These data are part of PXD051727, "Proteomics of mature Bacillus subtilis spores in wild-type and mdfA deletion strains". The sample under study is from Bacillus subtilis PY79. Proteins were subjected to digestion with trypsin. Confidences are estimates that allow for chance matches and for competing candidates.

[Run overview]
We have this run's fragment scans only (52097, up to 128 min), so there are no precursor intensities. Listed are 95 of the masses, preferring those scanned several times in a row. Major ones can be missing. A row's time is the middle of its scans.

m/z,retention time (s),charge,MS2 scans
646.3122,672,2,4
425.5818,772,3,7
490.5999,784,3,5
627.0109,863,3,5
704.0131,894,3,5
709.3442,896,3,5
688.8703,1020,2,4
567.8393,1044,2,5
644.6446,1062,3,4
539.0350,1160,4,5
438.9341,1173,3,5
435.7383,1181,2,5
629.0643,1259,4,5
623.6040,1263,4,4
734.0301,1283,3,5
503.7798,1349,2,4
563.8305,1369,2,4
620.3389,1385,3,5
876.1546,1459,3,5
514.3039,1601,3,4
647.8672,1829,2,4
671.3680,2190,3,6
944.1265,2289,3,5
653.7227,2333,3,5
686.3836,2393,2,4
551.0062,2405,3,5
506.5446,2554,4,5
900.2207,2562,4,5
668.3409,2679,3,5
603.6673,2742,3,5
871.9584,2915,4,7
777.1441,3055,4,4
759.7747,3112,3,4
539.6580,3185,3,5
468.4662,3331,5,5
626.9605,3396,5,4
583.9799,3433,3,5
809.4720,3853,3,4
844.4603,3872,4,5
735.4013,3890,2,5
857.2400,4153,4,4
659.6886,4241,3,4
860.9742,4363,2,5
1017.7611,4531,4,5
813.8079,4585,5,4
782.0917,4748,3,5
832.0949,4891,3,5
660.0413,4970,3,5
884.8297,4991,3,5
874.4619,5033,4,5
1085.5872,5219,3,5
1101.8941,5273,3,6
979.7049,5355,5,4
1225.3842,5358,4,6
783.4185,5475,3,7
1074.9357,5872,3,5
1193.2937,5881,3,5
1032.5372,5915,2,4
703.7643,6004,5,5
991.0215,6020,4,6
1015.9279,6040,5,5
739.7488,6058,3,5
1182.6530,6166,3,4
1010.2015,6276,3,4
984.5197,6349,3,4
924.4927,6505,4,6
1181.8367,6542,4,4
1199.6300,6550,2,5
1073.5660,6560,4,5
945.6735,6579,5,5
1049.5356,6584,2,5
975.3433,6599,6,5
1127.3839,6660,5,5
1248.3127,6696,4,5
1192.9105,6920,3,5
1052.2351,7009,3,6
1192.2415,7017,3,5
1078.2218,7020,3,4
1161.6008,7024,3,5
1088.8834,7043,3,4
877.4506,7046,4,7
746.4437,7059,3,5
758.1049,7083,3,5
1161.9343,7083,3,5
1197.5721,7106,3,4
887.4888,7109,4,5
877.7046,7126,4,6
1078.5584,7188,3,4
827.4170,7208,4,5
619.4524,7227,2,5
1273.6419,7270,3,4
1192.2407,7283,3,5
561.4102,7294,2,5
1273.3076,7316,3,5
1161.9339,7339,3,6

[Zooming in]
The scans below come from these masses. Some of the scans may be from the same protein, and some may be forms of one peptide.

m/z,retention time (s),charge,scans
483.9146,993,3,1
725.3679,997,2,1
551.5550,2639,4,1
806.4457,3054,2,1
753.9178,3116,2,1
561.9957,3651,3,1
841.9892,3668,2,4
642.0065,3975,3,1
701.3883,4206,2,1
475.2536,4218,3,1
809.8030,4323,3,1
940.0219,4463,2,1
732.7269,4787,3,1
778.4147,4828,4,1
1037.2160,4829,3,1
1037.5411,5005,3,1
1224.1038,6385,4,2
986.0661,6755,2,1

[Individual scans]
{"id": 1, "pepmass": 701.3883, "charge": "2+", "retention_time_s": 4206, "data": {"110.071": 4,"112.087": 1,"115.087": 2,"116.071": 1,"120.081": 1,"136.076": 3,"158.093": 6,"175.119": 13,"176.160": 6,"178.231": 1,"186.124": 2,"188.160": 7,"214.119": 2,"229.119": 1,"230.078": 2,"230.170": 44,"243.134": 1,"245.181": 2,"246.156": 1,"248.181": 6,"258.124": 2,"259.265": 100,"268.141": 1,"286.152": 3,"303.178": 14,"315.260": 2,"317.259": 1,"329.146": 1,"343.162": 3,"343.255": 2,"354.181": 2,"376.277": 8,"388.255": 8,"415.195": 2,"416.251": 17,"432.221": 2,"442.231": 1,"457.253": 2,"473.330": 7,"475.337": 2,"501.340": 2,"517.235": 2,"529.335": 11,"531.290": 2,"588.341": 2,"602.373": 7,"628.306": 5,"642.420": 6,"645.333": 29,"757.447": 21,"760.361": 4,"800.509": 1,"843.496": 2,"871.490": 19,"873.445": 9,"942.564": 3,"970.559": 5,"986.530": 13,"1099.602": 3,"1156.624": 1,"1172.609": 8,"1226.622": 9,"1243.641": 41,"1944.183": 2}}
Interpreted peaks:
* 175.119 = y1 +R
* 246.156 = y2 +A
* 303.178 = y3 +G
* 432.221 = y4 +E
* 531.290 = y5 +V
* 645.333 = y6 +N
* 760.361 = y7 +D
* 873.445 = y8 +L
* 986.530 = y9 +I
* 416.251 = b1 +[TMT6plex]-W
* 529.335 = b2 +I
* 642.420 = b3 +L
* 757.447 = b4 +D
* 871.490 = b5 +N
* 970.559 = b6 +V
* 1099.602 = b7 +E
* 1156.624 = b8 +G
* 158.093 = y1-NH3
* 286.152 = y3-NH3
* 415.195 = y4-NH3
* 628.306 = y6-NH3
* 388.255 = a1
* 501.340 = a2
* 843.496 = a5
* 942.564 = a6
* 329.146 = int(DNV)
* 343.162 = int(LDN)
* 442.231 = int(LDNV)
* 112.087 = R-NH3 immonium
* 230.170 = whole tag
Call: [TMT6plex]-WILDNVEGAR
Assignment confidence: near certain

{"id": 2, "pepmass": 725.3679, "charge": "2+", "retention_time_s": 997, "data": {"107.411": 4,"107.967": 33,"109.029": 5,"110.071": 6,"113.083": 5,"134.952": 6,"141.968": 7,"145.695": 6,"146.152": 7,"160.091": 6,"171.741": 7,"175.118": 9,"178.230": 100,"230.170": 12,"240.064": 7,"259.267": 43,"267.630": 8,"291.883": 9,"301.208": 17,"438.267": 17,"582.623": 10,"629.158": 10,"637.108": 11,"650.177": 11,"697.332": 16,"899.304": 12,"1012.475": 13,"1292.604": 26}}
Interpreted peaks:
* 175.118 = y1 +R
* 267.630 = y5++
* 697.332 = y6 +Y
* 1012.475 = y9 +VTD
* 301.208 = b1 +[TMT6plex]-A
* 438.267 = b2 +H
* 110.071 = H immonium
* 230.170 = whole tag
Call: [TMT6plex]-AHVTDYSNASR
Assignment confidence: near certain

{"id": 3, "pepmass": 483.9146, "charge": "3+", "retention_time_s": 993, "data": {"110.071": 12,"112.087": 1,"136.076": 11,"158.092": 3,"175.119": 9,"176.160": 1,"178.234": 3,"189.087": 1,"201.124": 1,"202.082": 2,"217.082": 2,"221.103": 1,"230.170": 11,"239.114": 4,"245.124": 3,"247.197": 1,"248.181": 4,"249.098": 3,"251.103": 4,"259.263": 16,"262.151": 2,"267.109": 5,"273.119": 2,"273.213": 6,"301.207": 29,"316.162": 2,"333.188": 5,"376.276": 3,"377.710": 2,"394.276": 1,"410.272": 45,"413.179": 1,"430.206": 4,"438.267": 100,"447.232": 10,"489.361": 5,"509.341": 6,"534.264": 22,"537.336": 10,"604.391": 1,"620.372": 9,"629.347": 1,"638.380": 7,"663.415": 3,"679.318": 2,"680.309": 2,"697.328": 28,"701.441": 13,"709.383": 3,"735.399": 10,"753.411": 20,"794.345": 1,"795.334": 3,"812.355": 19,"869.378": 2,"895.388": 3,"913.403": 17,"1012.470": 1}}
Same neutral mass as scan 2, in a different charge state and at about the same time. The peaks in common include scan 2's b1, b2, y1, y6 and y9.
Interpreted peaks:
* 175.119 = y1 +R
* 262.151 = y2 +S
* 333.188 = y3 +A
* 447.232 = y4 +N
* 534.264 = y5 +S
* 697.328 = y6 +Y
* 812.355 = y7 +D
* 913.403 = y8 +T
* 1012.470 = y9 +V
* 301.207 = b1 +[TMT6plex]-A
* 438.267 = b2 +H
* 537.336 = b3 +V
* 638.380 = b4 +T
* 753.411 = b5 +D
* 158.092 = y1-NH3
* 245.124 = y2-NH3
* 316.162 = y3-NH3
* 430.206 = y4-NH3
* 679.318 = y6-H2O
* 794.345 = y7-H2O
* 795.334 = y7-NH3
* 895.388 = y8-H2O
* 620.372 = b4-H2O
* 735.399 = b5-H2O
* 273.213 = a1
* 410.272 = a2
* 509.341 = a3
* 189.087 = int(TD-CO)
* 201.124 = int(VT)
* 202.082 = int(SN)
* 217.082 = int(TD)
* 251.103 = int(YS)
* 273.119 = int(SNA)
* 110.071 = H immonium
* 112.087 = R-NH3 immonium
* 136.076 = Y immonium
* 230.170 = whole tag
Call: [TMT6plex]-AHVTDYSNASR
Assignment confidence: near certain

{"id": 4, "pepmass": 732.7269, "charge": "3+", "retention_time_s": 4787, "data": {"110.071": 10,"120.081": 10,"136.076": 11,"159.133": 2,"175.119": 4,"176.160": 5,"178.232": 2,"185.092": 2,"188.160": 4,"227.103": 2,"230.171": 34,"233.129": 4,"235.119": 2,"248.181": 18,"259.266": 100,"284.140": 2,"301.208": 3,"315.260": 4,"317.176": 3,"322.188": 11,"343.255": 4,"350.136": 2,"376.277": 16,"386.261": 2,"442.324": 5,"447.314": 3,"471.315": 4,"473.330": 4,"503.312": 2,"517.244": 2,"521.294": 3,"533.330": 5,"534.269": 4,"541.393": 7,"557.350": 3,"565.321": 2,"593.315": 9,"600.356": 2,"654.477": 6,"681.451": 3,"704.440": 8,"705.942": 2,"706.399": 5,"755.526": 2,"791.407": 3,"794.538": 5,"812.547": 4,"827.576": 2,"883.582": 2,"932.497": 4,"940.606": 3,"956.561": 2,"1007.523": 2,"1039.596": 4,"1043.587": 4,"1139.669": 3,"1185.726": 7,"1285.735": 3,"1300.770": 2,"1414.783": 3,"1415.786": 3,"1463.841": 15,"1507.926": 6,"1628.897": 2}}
Interpreted peaks:
* 175.119 = y1 +R
* 322.188 = y2 +F
* 534.269 = y4 +PD
* 791.407 = y7 +SGI
* 343.255 = b1 +[TMT6plex]-I
* 442.324 = b2 +V
* 541.393 = b3 +V
* 654.477 = b4 +L
* 755.526 = b5 +T
* 812.547 = b6 +G
* 883.582 = b7 +A
* 940.606 = b8 +G
* 517.244 = y4-NH3
* 794.538 = b6-H2O
* 315.260 = a1
* 120.081 = F immonium
* 230.171 = whole tag
Call: [TMT6plex]-IVVLTGAGM[Oxidation]STESGIPDFR with an M+1 precursor
Assignment confidence: near certain

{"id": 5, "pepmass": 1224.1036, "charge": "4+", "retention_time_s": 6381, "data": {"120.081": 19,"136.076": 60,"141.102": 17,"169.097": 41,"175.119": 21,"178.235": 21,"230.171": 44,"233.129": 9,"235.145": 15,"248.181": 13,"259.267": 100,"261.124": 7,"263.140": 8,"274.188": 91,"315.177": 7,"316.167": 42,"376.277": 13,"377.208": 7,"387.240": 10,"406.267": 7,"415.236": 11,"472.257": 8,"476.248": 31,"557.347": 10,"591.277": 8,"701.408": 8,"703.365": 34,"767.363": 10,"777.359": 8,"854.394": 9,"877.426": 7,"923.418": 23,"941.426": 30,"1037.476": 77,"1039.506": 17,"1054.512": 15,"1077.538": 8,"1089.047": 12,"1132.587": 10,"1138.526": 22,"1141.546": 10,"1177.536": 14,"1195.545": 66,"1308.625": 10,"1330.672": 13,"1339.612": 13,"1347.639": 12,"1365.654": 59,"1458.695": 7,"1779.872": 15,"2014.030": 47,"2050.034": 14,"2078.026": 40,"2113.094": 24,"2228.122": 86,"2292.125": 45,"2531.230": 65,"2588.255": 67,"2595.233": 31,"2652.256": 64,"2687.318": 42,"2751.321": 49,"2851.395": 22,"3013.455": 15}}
Interpreted peaks:
* 175.119 = y1 +R
* 274.188 = y2 +V
* 476.248 = y4 +SD
* 591.277 = y5 +D
* 777.359 = y6 +W
* 1037.476 = y8 +PY
* 1138.526 = y9 +T
* 1195.545 = y10 +G
* 1308.625 = y11 +L
* 1365.654 = y12 +G
* 1779.872 = y16
* 377.208 = b1 +[TMT6plex]-M[Oxidation]
* 767.363 = b4 +FQD
* 854.394 = b5 +S
* 941.426 = b6 +S
* 1054.512 = b7 +L
* 1141.546 = b8 +S
* 2078.026 = b14
* 1039.506 = b14++
* 1089.047 = b15++ +V
* 2292.125 = b16 +D
* 2595.233 = b19 +STD
* 2652.256 = b20 +G
* 2751.321 = b21 +V
* 3013.455 = b23 +YV
* 1177.536 = y10-H2O
* 1347.639 = y12-H2O
* 703.365 = b4-CH4SO
* 877.426 = b6-CH4SO
* 923.418 = b6-H2O
* 1339.612 = b10-H2O
* 2014.030 = b14-CH4SO
* 2113.094 = b15-CH4SO
* 2228.122 = b16-CH4SO
* 2531.230 = b19-CH4SO
* 2588.255 = b20-CH4SO
* 2687.318 = b21-CH4SO
* 2050.034 = a14
* 141.102 = int(PA-CO)
* 169.097 = int(PA)
* 233.129 = int(PY-CO)
* 235.145 = int(VY-CO)
* 261.124 = int(PY)
* 263.140 = int(VY)
* 316.167 = int(PAF)
* 415.236 = int(VPAF)
* 472.257 = int(PAFVG)
* 701.408 = int(EK[TMT6plex]VD)
* 120.081 = F immonium
* 136.076 = Y immonium
* 230.171 = whole tag
Call: [TMT6plex]-M[Oxidation]FQDSSLSESYAEK[TMT6plex]VDSTDGVYVVPAFVGLGTPYWDSDVR with an M+2 precursor
Assignment confidence: near certain

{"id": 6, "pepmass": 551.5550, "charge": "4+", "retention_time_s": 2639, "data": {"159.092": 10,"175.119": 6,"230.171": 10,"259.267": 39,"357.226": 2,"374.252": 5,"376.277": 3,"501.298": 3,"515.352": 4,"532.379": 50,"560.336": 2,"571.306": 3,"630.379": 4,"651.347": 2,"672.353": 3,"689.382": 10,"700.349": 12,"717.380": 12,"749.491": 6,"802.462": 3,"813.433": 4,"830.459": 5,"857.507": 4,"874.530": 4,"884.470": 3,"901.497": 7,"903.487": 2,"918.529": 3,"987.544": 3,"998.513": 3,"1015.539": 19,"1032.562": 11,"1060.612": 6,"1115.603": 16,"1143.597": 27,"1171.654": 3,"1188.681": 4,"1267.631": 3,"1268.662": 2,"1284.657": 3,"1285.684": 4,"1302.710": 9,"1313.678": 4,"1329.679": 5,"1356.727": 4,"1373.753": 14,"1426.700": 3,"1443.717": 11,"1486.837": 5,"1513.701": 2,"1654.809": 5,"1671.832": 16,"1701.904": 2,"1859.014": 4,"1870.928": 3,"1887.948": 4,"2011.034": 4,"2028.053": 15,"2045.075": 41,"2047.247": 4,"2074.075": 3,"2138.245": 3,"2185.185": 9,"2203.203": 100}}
Interpreted peaks:
* 175.119 = y1 +R
* 532.379 = y2 +K[TMT6plex]
* 874.530 = y5 +NLD
* 1060.612 = y6 +W
* 1188.681 = y7 +Q
* 1302.710 = y8 +N
* 1373.753 = y9 +A
* 1486.837 = y10 +I
* 1859.014 = y13 +RSE
* 501.298 = b2 +[TMT6plex]-DR
* 717.380 = b4 +SE
* 830.459 = b5 +I
* 901.497 = b6 +A
* 1015.539 = b7 +N
* 1143.597 = b8 +Q
* 1329.679 = b9 +W
* 1443.717 = b10 +N
* 1671.832 = b12 +LD
* 515.352 = y2-NH3
* 630.379 = y3-NH3
* 857.507 = y5-NH3
* 1171.654 = y7-NH3
* 1285.684 = y8-NH3
* 1356.727 = y9-NH3
* 571.306 = b3-NH3
* 700.349 = b4-NH3
* 813.433 = b5-NH3
* 884.470 = b6-NH3
* 998.513 = b7-NH3
* 1426.700 = b10-NH3
* 1654.809 = b12-NH3
* 560.336 = a3
* 689.382 = a4
* 802.462 = a5
* 987.544 = a7
* 1115.603 = a8
* 2203.203 = parent
* 159.092 = W immonium
* 230.171 = whole tag
Call: [TMT6plex]-DRSEIANQWNLDK[TMT6plex]R
Assignment confidence: near certain

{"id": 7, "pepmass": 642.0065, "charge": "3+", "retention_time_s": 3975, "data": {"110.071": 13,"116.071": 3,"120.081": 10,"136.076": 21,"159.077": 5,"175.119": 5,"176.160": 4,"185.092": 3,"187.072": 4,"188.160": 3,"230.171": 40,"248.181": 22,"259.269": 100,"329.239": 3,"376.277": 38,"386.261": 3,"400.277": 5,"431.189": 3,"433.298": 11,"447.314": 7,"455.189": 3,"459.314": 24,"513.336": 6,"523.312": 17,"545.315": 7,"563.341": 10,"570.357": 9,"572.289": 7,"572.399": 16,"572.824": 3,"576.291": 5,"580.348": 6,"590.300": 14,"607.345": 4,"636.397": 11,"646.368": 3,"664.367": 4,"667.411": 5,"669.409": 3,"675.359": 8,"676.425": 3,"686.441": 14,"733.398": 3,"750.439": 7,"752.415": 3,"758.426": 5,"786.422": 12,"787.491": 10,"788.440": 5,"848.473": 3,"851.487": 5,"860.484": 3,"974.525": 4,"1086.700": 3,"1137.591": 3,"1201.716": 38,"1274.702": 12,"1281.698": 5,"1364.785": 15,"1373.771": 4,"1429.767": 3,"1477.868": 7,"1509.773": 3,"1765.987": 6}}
Interpreted peaks:
* 175.119 = y1 +R
* 576.291 = y4 +WQS
* 675.359 = y5 +V
* 788.440 = y6 +I
* 590.300 = b4
* 786.422 = b6 +PV
* 572.289 = b4-H2O
* 758.426 = a6
* 136.076 = Y immonium
* 230.171 = whole tag
Call: [TMT6plex]-DTGSPVYNAIVWQSR with an M+2 precursor
Assignment confidence: very likely

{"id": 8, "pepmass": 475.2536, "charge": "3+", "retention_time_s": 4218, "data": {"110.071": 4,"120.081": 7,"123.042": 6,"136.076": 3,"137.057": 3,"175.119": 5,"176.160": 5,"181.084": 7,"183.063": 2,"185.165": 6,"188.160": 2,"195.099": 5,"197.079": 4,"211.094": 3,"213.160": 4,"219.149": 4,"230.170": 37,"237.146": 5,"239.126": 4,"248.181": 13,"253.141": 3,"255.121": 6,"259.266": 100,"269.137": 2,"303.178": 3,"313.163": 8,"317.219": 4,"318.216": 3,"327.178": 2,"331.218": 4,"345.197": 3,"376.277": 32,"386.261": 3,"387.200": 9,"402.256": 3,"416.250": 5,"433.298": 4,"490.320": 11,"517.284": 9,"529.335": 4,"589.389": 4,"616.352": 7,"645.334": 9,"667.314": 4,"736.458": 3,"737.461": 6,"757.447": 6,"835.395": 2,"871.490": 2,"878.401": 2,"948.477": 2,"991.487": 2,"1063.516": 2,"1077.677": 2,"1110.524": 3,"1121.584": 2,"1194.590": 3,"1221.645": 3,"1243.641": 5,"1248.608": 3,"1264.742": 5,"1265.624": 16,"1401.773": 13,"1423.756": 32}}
Interpreted peaks:
* 175.119 = y1 +R
* 303.178 = y3 +GA
* 667.314 = y6 +NVE[Cation:Na]
* 416.250 = b1 +[TMT6plex]-W
* 529.335 = b2 +I
* 757.447 = b4 +LD
* 871.490 = b5 +N
* 1121.584 = b7 +VE[Cation:Na]
* 878.401 = y8-NH3
* 991.487 = y9-NH3
* 1423.756 = parent
* 230.170 = whole tag
Call: [TMT6plex]-WILDNVEGAR and a sodium ion in place of a proton (+21.982 Da), position not fixed by the fragments
Assignment confidence: toss-up

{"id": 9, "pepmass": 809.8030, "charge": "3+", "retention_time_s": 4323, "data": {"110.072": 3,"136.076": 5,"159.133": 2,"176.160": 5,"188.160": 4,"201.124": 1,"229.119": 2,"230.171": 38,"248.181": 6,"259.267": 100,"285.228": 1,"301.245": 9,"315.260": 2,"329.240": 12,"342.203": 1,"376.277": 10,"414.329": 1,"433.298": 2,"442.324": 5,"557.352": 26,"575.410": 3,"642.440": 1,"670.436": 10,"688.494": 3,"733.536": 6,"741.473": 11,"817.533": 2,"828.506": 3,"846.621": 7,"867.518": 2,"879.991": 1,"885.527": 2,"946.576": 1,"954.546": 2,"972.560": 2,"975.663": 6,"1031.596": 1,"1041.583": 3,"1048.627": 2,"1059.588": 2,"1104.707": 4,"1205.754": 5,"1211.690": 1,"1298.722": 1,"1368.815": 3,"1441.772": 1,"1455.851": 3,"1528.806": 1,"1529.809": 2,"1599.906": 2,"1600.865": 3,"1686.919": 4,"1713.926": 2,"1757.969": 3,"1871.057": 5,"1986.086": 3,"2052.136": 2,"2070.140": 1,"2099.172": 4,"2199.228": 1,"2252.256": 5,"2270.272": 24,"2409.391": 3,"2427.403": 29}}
Interpreted peaks:
* 376.277 = y1 +K[TMT6plex]
* 733.536 = y2 +K[TMT6plex]
* 846.621 = y3 +L
* 975.663 = y4 +E
* 1104.707 = y5 +E
* 1205.754 = y6 +T
* 1368.815 = y7 +Y
* 1455.851 = y8 +S
* 1599.906 = y10 +GS
* 1757.969 = y12 +AS
* 1871.057 = y13 +L
* 1986.086 = y14 +D
* 2099.172 = y15 +L
* 329.240 = b1 +[TMT6plex]-V
* 442.324 = b2 +L
* 557.352 = b3 +D
* 670.436 = b4 +L
* 741.473 = b5 +A
* 828.506 = b6 +S
* 885.527 = b7 +G
* 972.560 = b8 +S
* 1059.588 = b9 +S
* 2052.136 = b15
* 867.518 = b7-H2O
* 954.546 = b8-H2O
* 1041.583 = b9-H2O
* 301.245 = a1
* 414.329 = a2
* 642.440 = a4
* 1031.596 = a9
* 2427.403 = parent
* 342.203 = int(LDL)
* 136.076 = Y immonium
* 230.171 = whole tag
Call: [TMT6plex]-VLDLASGSSYTEELK[TMT6plex]K[TMT6plex]
Assignment confidence: near certain

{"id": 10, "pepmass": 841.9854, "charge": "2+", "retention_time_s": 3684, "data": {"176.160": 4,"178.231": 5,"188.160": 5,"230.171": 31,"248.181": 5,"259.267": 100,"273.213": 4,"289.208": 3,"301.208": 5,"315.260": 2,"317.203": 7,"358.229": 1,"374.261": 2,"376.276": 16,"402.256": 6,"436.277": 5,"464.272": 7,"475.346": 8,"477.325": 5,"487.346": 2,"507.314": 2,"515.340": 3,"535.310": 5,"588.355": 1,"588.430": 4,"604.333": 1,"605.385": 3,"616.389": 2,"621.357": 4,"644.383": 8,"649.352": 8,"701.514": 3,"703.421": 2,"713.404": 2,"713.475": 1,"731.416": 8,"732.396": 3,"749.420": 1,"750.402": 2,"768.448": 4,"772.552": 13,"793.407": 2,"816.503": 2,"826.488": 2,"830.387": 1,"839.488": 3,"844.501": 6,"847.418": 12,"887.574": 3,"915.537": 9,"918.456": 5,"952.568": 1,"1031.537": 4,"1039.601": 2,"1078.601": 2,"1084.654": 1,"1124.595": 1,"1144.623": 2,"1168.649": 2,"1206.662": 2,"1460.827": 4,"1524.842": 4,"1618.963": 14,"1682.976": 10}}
Interpreted peaks:
* 376.276 = y1 +K[TMT6plex]
* 477.325 = y2 +T
* 605.385 = y3 +Q
* 768.448 = y4 +Y
* 839.488 = y5 +A
* 952.568 = y6 +L
* 1039.601 = y7 +S
* 1168.649 = y8 +E
* 301.208 = b1 +[TMT6plex]-A
* 402.256 = b2 +T
* 515.340 = b3 +L
* 644.383 = b4 +E
* 731.416 = b5 +S
* 844.501 = b6 +L
* 915.537 = b7 +A
* 1078.601 = b8 +Y
* 1206.662 = b9 +Q
* 588.355 = y3-NH3
* 713.404 = b5-H2O
* 826.488 = b6-H2O
* 273.213 = a1
* 374.261 = a2
* 487.346 = a3
* 616.389 = a4
* 703.421 = a5
* 816.503 = a6
* 1682.976 = parent
* 230.171 = whole tag
Call: [TMT6plex]-ATLESLAYQTK[TMT6plex]
Assignment confidence: very likely

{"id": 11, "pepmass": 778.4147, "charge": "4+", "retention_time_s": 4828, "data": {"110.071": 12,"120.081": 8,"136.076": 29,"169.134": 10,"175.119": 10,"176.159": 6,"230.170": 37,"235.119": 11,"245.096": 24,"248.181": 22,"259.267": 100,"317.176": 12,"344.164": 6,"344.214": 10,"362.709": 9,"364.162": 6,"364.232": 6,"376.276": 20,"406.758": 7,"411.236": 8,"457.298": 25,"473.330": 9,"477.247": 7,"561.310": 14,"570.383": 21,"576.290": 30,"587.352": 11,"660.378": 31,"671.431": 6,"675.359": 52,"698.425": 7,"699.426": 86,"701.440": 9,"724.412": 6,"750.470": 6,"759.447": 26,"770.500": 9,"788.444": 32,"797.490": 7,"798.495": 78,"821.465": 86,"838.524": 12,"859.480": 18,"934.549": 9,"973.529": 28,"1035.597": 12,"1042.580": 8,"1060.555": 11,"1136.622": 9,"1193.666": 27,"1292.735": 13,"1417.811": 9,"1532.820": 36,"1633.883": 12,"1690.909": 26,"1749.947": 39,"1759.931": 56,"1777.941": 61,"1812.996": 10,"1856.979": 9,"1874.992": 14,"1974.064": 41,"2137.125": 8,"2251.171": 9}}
Interpreted peaks:
* 175.119 = y1 +R
* 576.290 = y4 +WQS
* 675.359 = y5 +V
* 788.444 = y6 +I
* 859.480 = y7 +A
* 973.529 = y8 +N
* 561.310 = b3 +[TMT6plex]-ETT
* 660.378 = b4 +V
* 759.447 = b5 +V
* 1060.555 = b7 +WD
* 1417.811 = b8 +K[TMT6plex]
* 1633.883 = b10 +DT
* 1690.909 = b11 +G
* 1777.941 = b12 +S
* 1874.992 = b13 +P
* 1974.064 = b14 +V
* 2137.125 = b15 +Y
* 2251.171 = b16 +N
* 1759.931 = b12-H2O
* 1856.979 = b13-H2O
* 1749.947 = a12
* 136.076 = Y immonium
* 230.170 = whole tag
Call: [TMT6plex]-ETTVVWDK[TMT6plex]DTGSPVYNAIVWQSR with an M+1 precursor
Assignment confidence: near certain

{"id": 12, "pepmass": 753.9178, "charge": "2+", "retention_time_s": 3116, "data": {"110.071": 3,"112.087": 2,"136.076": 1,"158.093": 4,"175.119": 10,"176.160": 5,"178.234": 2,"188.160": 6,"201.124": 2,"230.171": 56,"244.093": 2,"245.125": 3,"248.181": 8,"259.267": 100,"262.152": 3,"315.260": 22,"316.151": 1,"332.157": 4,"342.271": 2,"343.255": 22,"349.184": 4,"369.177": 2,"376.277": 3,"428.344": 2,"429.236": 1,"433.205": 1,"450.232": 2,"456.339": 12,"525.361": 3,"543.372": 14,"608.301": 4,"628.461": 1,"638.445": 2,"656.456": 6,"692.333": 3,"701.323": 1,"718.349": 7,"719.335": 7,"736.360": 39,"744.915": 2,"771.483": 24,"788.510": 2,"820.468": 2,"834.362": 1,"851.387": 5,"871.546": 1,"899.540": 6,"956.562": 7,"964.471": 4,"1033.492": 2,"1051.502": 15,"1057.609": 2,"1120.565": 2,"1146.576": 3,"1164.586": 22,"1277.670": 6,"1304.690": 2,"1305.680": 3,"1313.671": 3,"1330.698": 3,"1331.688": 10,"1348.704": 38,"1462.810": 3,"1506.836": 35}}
Interpreted peaks:
* 175.119 = y1 +R
* 262.152 = y2 +S
* 349.184 = y3 +S
* 450.232 = y4 +T
* 608.301 = y6 +GT
* 736.360 = y7 +Q
* 851.387 = y8 +D
* 964.471 = y9 +L
* 1051.502 = y10 +S
* 1164.586 = y11 +L
* 343.255 = b1 +[TMT6plex]-I
* 456.339 = b2 +L
* 543.372 = b3 +S
* 656.456 = b4 +L
* 771.483 = b5 +D
* 899.540 = b6 +Q
* 956.562 = b7 +G
* 1057.609 = b8 +T
* 158.093 = y1-NH3
* 245.125 = y2-NH3
* 332.157 = y3-NH3
* 433.205 = y4-NH3
* 718.349 = y7-H2O
* 719.335 = y7-NH3
* 834.362 = y8-NH3
* 1033.492 = y10-H2O
* 1146.576 = y11-H2O
* 525.361 = b3-H2O
* 638.445 = b4-H2O
* 315.260 = a1
* 428.344 = a2
* 628.461 = a4
* 871.546 = a6
* 744.915 = parent-H2O++
* 1506.836 = parent
* 201.124 = int(LS)
* 244.093 = int(DQ)
* 316.151 = int(SLD)
* 429.236 = int(LSLD)
* 112.087 = R-NH3 immonium
* 230.171 = whole tag
Call: [TMT6plex]-ILSLDQGTTSSR
Assignment confidence: near certain

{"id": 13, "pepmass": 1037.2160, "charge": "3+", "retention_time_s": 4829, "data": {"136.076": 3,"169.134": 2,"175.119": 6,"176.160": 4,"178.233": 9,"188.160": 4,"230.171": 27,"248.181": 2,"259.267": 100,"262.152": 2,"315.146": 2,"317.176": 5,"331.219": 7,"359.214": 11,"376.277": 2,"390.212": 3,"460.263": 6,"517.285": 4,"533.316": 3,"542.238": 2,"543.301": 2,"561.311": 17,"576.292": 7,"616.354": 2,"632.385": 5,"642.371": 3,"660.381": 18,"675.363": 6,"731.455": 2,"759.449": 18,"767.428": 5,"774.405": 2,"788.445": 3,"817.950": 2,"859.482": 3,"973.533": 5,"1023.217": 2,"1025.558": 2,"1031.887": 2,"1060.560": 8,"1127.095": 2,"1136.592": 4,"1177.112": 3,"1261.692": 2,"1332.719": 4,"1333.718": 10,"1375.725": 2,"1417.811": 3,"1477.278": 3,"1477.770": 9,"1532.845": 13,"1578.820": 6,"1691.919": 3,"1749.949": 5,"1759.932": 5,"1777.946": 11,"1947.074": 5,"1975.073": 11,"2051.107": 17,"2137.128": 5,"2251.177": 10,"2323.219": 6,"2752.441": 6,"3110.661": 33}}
Interpreted peaks:
* 175.119 = y1 +R
* 262.152 = y2 +S
* 390.212 = y3 +Q
* 576.292 = y4 +W
* 675.363 = y5 +V
* 788.445 = y6 +I
* 859.482 = y7 +A
* 973.533 = y8 +N
* 1136.592 = y9 +Y
* 1332.719 = y11 +PV
* 1025.558 = y16++
* 359.214 = b1 +[TMT6plex]-E
* 460.263 = b2 +T
* 561.311 = b3 +T
* 660.381 = b4 +V
* 759.449 = b5 +V
* 1060.560 = b7 +WD
* 1417.811 = b8 +K[TMT6plex]
* 1532.845 = b9 +D
* 1777.946 = b12 +TGS
* 2137.128 = b15 +PVY
* 2251.177 = b16 +N
* 543.301 = b3-H2O
* 642.371 = b4-H2O
* 1759.932 = b12-H2O
* 331.219 = a1
* 533.316 = a3
* 632.385 = a4
* 731.455 = a5
* 1749.949 = a12
* 774.405 = int(WDK[TMT6plex]D)
* 136.076 = Y immonium
* 230.171 = whole tag
Call: [TMT6plex]-ETTVVWDK[TMT6plex]DTGSPVYNAIVWQSR
Assignment confidence: near certain

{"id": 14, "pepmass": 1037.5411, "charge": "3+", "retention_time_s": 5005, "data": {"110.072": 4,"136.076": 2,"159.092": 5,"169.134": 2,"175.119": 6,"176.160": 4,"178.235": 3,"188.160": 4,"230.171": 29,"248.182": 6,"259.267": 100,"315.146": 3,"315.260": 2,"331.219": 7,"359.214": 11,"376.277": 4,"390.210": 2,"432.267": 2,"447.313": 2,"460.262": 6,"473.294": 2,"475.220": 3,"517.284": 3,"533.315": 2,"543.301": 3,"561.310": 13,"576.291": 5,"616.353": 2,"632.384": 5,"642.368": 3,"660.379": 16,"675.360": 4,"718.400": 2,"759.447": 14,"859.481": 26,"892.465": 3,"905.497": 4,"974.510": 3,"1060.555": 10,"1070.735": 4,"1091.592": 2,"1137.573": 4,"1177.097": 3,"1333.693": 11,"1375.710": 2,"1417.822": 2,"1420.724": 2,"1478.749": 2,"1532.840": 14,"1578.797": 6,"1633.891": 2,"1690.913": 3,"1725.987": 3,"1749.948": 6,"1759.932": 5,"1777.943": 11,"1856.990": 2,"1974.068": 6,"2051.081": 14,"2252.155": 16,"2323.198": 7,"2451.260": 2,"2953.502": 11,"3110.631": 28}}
Against scan 13, the neutral mass is about 0.98 Da heavier. The peaks in common include that scan's b8, b9, b12, y1, y3, y4, y5 and y7. Shifted by that mass: scan 13's b16 to 2252.155, y8 to 974.510, y9 to 1137.573, y11 to 1333.693.
Interpreted peaks:
* 175.119 = y1 +R
* 390.210 = y3 +QS
* 576.291 = y4 +W
* 675.360 = y5 +V
* 859.481 = y7 +AI
* 974.510 = y8 +N[Deamidated]
* 1137.573 = y9 +Y
* 1333.693 = y11 +PV
* 1420.724 = y12 +S
* 1578.797 = y14 +TG
* 2051.081 = y16 +K[TMT6plex]D
* 2451.260 = y19 +VWD
* 359.214 = b1 +[TMT6plex]-E
* 460.262 = b2 +T
* 561.310 = b3 +T
* 660.379 = b4 +V
* 759.447 = b5 +V
* 1060.555 = b7 +WD
* 1417.822 = b8 +K[TMT6plex]
* 1532.840 = b9 +D
* 1633.891 = b10 +T
* 1690.913 = b11 +G
* 1777.943 = b12 +S
* 1974.068 = b14 +PV
* 2252.155 = b16 +YN[Deamidated]
* 2323.198 = b17 +A
* 543.301 = b3-H2O
* 642.368 = b4-H2O
* 1759.932 = b12-H2O
* 1856.990 = b13-H2O
* 331.219 = a1
* 432.267 = a2
* 533.315 = a3
* 632.384 = a4
* 1749.948 = a12
* 3110.631 = parent
* 315.146 = int(WQ)
* 473.294 = int(DK[TMT6plex])
* 475.220 = int(PVYN[Deamidated])
* 136.076 = Y immonium
* 159.092 = W immonium
* 230.171 = whole tag
Call: [TMT6plex]-ETTVVWDK[TMT6plex]DTGSPVYN[Deamidated]AIVWQSR
Assignment confidence: near certain

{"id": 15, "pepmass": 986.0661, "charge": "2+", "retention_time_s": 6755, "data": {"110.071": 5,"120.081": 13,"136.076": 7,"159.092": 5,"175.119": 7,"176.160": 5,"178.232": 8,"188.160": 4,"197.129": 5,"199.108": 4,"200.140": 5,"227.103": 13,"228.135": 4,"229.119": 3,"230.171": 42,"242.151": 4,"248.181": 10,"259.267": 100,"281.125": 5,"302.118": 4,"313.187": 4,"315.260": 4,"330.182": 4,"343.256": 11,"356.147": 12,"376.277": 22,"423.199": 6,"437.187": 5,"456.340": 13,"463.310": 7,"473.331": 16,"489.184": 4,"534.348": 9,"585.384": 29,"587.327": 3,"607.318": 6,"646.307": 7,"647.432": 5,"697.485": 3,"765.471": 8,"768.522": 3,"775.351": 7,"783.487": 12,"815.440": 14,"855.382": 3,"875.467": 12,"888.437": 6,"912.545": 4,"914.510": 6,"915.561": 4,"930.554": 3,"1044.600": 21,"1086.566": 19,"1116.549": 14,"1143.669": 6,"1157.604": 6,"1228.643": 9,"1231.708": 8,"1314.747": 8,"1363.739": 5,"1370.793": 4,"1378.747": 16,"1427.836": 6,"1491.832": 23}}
Interpreted peaks:
* 376.277 = y1 +K[TMT6plex]
* 473.331 = y2 +P
* 646.307 = b3 +[TMT6plex]-WDD
* 775.351 = b4 +E
* 888.437 = b5 +L
* 1116.549 = b7 +LD
* 159.092 = W immonium
* 230.171 = whole tag
Call: [TMT6plex]-WDDELLDILGVPK[TMT6plex]
Assignment confidence: very likely

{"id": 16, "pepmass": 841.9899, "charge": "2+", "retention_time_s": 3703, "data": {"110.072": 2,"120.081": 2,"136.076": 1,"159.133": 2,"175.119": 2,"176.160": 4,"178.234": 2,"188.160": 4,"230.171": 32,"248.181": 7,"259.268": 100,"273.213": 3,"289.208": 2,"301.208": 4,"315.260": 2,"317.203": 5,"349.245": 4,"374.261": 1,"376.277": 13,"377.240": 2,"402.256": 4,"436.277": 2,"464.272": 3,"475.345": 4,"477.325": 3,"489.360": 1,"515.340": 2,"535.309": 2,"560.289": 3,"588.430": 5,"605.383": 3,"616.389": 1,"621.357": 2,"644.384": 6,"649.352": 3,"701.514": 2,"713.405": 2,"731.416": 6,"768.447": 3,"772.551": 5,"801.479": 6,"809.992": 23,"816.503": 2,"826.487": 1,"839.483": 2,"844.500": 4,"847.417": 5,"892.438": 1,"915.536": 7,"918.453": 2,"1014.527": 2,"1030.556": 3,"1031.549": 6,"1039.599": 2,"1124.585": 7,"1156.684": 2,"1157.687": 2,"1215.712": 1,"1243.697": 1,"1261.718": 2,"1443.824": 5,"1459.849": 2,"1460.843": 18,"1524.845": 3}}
The same precursor as scan 10 and at about the same time. Recurring here: scan 10's b6, b7, y1, y2, y3, y4, y5 and y7.
Interpreted peaks:
* 376.277 = y1 +K[TMT6plex]
* 477.325 = y2 +T
* 605.383 = y3 +Q
* 768.447 = y4 +Y
* 839.483 = y5 +A
* 1039.599 = y7 +SL
* 301.208 = b1 +[TMT6plex]-A
* 402.256 = b2 +T
* 515.340 = b3 +L
* 644.384 = b4 +E
* 731.416 = b5 +S
* 844.500 = b6 +L
* 915.536 = b7 +A
* 713.405 = b5-H2O
* 826.487 = b6-H2O
* 273.213 = a1
* 374.261 = a2
* 616.389 = a4
* 816.503 = a6
* 136.076 = Y immonium
* 230.171 = whole tag
Call: [TMT6plex]-ATLESLAYQTK[TMT6plex]
Assignment confidence: near certain

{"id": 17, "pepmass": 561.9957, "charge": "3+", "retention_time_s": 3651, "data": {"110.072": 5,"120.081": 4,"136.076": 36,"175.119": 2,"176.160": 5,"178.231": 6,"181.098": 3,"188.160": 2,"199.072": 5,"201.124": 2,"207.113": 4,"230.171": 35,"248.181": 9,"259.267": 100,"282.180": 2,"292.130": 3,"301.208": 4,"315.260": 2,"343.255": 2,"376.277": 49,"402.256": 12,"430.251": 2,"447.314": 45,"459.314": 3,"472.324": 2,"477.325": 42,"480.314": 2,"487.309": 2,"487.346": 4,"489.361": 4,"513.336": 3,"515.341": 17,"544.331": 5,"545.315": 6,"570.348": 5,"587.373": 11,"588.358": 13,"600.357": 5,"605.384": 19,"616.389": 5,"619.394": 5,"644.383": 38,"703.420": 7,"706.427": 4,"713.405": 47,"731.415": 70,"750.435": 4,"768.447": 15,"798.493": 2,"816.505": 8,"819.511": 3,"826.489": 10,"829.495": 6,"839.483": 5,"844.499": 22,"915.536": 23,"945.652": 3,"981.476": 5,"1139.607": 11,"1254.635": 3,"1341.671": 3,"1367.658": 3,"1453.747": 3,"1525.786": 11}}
Interpreted peaks:
* 376.277 = y1 +K[TMT6plex]
* 477.325 = y2 +T
* 605.384 = y3 +Q
* 768.447 = y4 +Y
* 839.483 = y5 +A
* 301.208 = b1 +[TMT6plex]-A
* 402.256 = b2 +T
* 515.341 = b3 +L
* 644.383 = b4 +E
* 731.415 = b5 +S
* 844.499 = b6 +L
* 915.536 = b7 +A
* 459.314 = y2-H2O
* 587.373 = y3-H2O
* 588.358 = y3-NH3
* 750.435 = y4-H2O
* 713.405 = b5-H2O
* 826.489 = b6-H2O
* 487.346 = a3
* 616.389 = a4
* 703.420 = a5
* 816.505 = a6
* 201.124 = int(SL)
* 292.130 = int(YQ)
* 136.076 = Y immonium
* 230.171 = whole tag
Call: [TMT6plex]-ATLESLAYQTK[TMT6plex] with an M+1 precursor
Assignment confidence: near certain

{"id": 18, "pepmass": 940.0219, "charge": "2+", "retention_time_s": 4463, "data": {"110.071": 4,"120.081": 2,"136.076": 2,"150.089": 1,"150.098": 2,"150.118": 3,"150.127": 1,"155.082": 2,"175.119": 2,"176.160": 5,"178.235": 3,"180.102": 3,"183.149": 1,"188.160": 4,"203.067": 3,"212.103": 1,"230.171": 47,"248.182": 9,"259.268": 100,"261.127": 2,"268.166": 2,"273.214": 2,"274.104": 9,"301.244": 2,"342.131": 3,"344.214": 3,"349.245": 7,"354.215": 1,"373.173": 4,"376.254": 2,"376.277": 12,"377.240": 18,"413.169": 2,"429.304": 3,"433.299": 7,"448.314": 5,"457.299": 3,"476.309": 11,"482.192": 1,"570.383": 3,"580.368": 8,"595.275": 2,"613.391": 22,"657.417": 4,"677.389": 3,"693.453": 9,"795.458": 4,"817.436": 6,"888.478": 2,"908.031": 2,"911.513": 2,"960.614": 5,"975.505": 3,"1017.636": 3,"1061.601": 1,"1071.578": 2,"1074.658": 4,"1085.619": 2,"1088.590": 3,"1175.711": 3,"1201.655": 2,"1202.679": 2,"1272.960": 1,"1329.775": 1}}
Interpreted peaks:
* 376.277 = y1 +K[TMT6plex]
* 677.389 = y4 +PGM[Oxidation]
* 377.240 = b1 +[TMT6plex]-F
* 476.309 = b2 +V
* 817.436 = b5 +PED
* 888.478 = b6 +A
* 975.505 = b7 +S
* 1088.590 = b8 +L
* 613.391 = y4-CH4SO
* 349.245 = a1
* 448.314 = a2
* 120.081 = F immonium
* 230.171 = whole tag
Call: [TMT6plex]-FVPEDASLIPGM[Oxidation]K[TMT6plex] with an M+1 precursor
Assignment confidence: very likely
Other candidates: [TMT6plex]-FVPEDASLIP[Oxidation]GMK[TMT6plex] with an M+1 precursor (long shot)
The doubt is over which residue is modified.

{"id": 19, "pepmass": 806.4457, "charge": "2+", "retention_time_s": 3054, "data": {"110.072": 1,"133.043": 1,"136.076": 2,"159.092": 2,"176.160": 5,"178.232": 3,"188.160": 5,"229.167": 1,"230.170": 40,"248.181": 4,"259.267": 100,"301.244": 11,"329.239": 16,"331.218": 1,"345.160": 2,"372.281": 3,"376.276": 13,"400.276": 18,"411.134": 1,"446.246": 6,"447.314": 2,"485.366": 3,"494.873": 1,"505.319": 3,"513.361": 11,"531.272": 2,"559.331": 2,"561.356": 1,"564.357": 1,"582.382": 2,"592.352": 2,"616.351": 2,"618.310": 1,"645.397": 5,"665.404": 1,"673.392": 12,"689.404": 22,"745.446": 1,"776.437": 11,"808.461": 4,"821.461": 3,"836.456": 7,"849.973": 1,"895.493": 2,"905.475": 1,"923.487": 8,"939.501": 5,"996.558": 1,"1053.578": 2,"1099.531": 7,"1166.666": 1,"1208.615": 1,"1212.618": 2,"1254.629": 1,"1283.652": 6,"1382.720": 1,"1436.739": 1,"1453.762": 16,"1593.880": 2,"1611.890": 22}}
Interpreted peaks:
* 376.276 = y1 +K[TMT6plex]
* 505.319 = y2 +E
* 592.352 = y3 +S
* 689.404 = y4 +P
* 776.437 = y5 +S
* 939.501 = y6 +Y
* 1099.531 = y7 +C[Carbamidomethyl]
* 1212.618 = y8 +L
* 1283.652 = y9 +A
* 329.239 = b1 +[TMT6plex]-V
* 400.276 = b2 +A
* 513.361 = b3 +L
* 673.392 = b4 +C[Carbamidomethyl]
* 836.456 = b5 +Y
* 923.487 = b6 +S
* 905.475 = b6-H2O
* 301.244 = a1
* 372.281 = a2
* 485.366 = a3
* 645.397 = a4
* 808.461 = a5
* 895.493 = a6
* 1611.890 = parent
* 345.160 = int(ALC[Carbamidomethyl])
* 411.134 = int(C[Carbamidomethyl]YS)
* 133.043 = C(cam) immonium
* 136.076 = Y immonium
* 230.170 = whole tag
Call: [TMT6plex]-VALC[Carbamidomethyl]YSPSEK[TMT6plex]
Assignment confidence: near certain

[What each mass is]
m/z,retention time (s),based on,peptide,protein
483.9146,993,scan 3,[TMT6plex]-AHVTDYSNASR,glpK
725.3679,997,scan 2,[TMT6plex]-AHVTDYSNASR,glpK
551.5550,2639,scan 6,[TMT6plex]-DRSEIANQWNLDK[TMT6plex]R,glpK
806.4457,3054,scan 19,[TMT6plex]-VALC[Carbamidomethyl]YSPSEK[TMT6plex],iolB
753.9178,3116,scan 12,[TMT6plex]-ILSLDQGTTSSR,glpK
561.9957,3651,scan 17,[TMT6plex]-ATLESLAYQTK[TMT6plex] with an M+1 precursor,glpK
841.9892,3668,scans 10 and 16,[TMT6plex]-ATLESLAYQTK[TMT6plex],glpK
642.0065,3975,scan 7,[TMT6plex]-DTGSPVYNAIVWQSR with an M+2 precursor,glpK
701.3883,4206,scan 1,[TMT6plex]-WILDNVEGAR,glpK
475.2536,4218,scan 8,"[TMT6plex]-WILDNVEGAR, carrying a sodium ion in place of a proton (+21.982 Da) at an undetermined site (only a guess)","glpK, if the peptide is right"
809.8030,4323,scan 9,[TMT6plex]-VLDLASGSSYTEELK[TMT6plex]K[TMT6plex],iolB
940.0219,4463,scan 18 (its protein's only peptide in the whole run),[TMT6plex]-FVPEDASLIPGM[Oxidation]K[TMT6plex] with an M+1 precursor (site uncertain),cobB (rests on one peptide)
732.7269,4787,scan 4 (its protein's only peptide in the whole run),[TMT6plex]-IVVLTGAGM[Oxidation]STESGIPDFR with an M+1 precursor,cobB (rests on one peptide)
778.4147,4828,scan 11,[TMT6plex]-ETTVVWDK[TMT6plex]DTGSPVYNAIVWQSR with an M+1 precursor,glpK
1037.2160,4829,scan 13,[TMT6plex]-ETTVVWDK[TMT6plex]DTGSPVYNAIVWQSR,glpK
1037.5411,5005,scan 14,[TMT6plex]-ETTVVWDK[TMT6plex]DTGSPVYN[Deamidated]AIVWQSR,glpK
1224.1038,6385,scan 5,[TMT6plex]-M[Oxidation]FQDSSLSESYAEK[TMT6plex]VDSTDGVYVVPAFVGLGTPYWDSDVR with an M+2 precursor,glpK
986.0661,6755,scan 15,[TMT6plex]-WDDELLDILGVPK[TMT6plex],glpK

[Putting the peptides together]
- Scans 1, 2, 3, 5, 6, 7, 10, 11, 12, 13, 14, 15, 16 and 17: 9 peptides of Glycerol kinase (glpK, P18157). These scans cover residues 5-16, 83-105, 142-151, 177-187, 198-210, 321-360, 378-388 and 455-468 of its 496 residues. Scan 8 may belong here too.
- Scans 4 and 18: 2 peptides of NAD-dependent protein deacetylase (cobB, O07595). These scans cover residues 14-32 and 201-213 of its 247 residues.
- Scans 9 and 19: 2 peptides of 5-deoxy-glucuronate isomerase (iolB, P42413). These scans cover residues 37-52 and 109-118 of its 271 residues.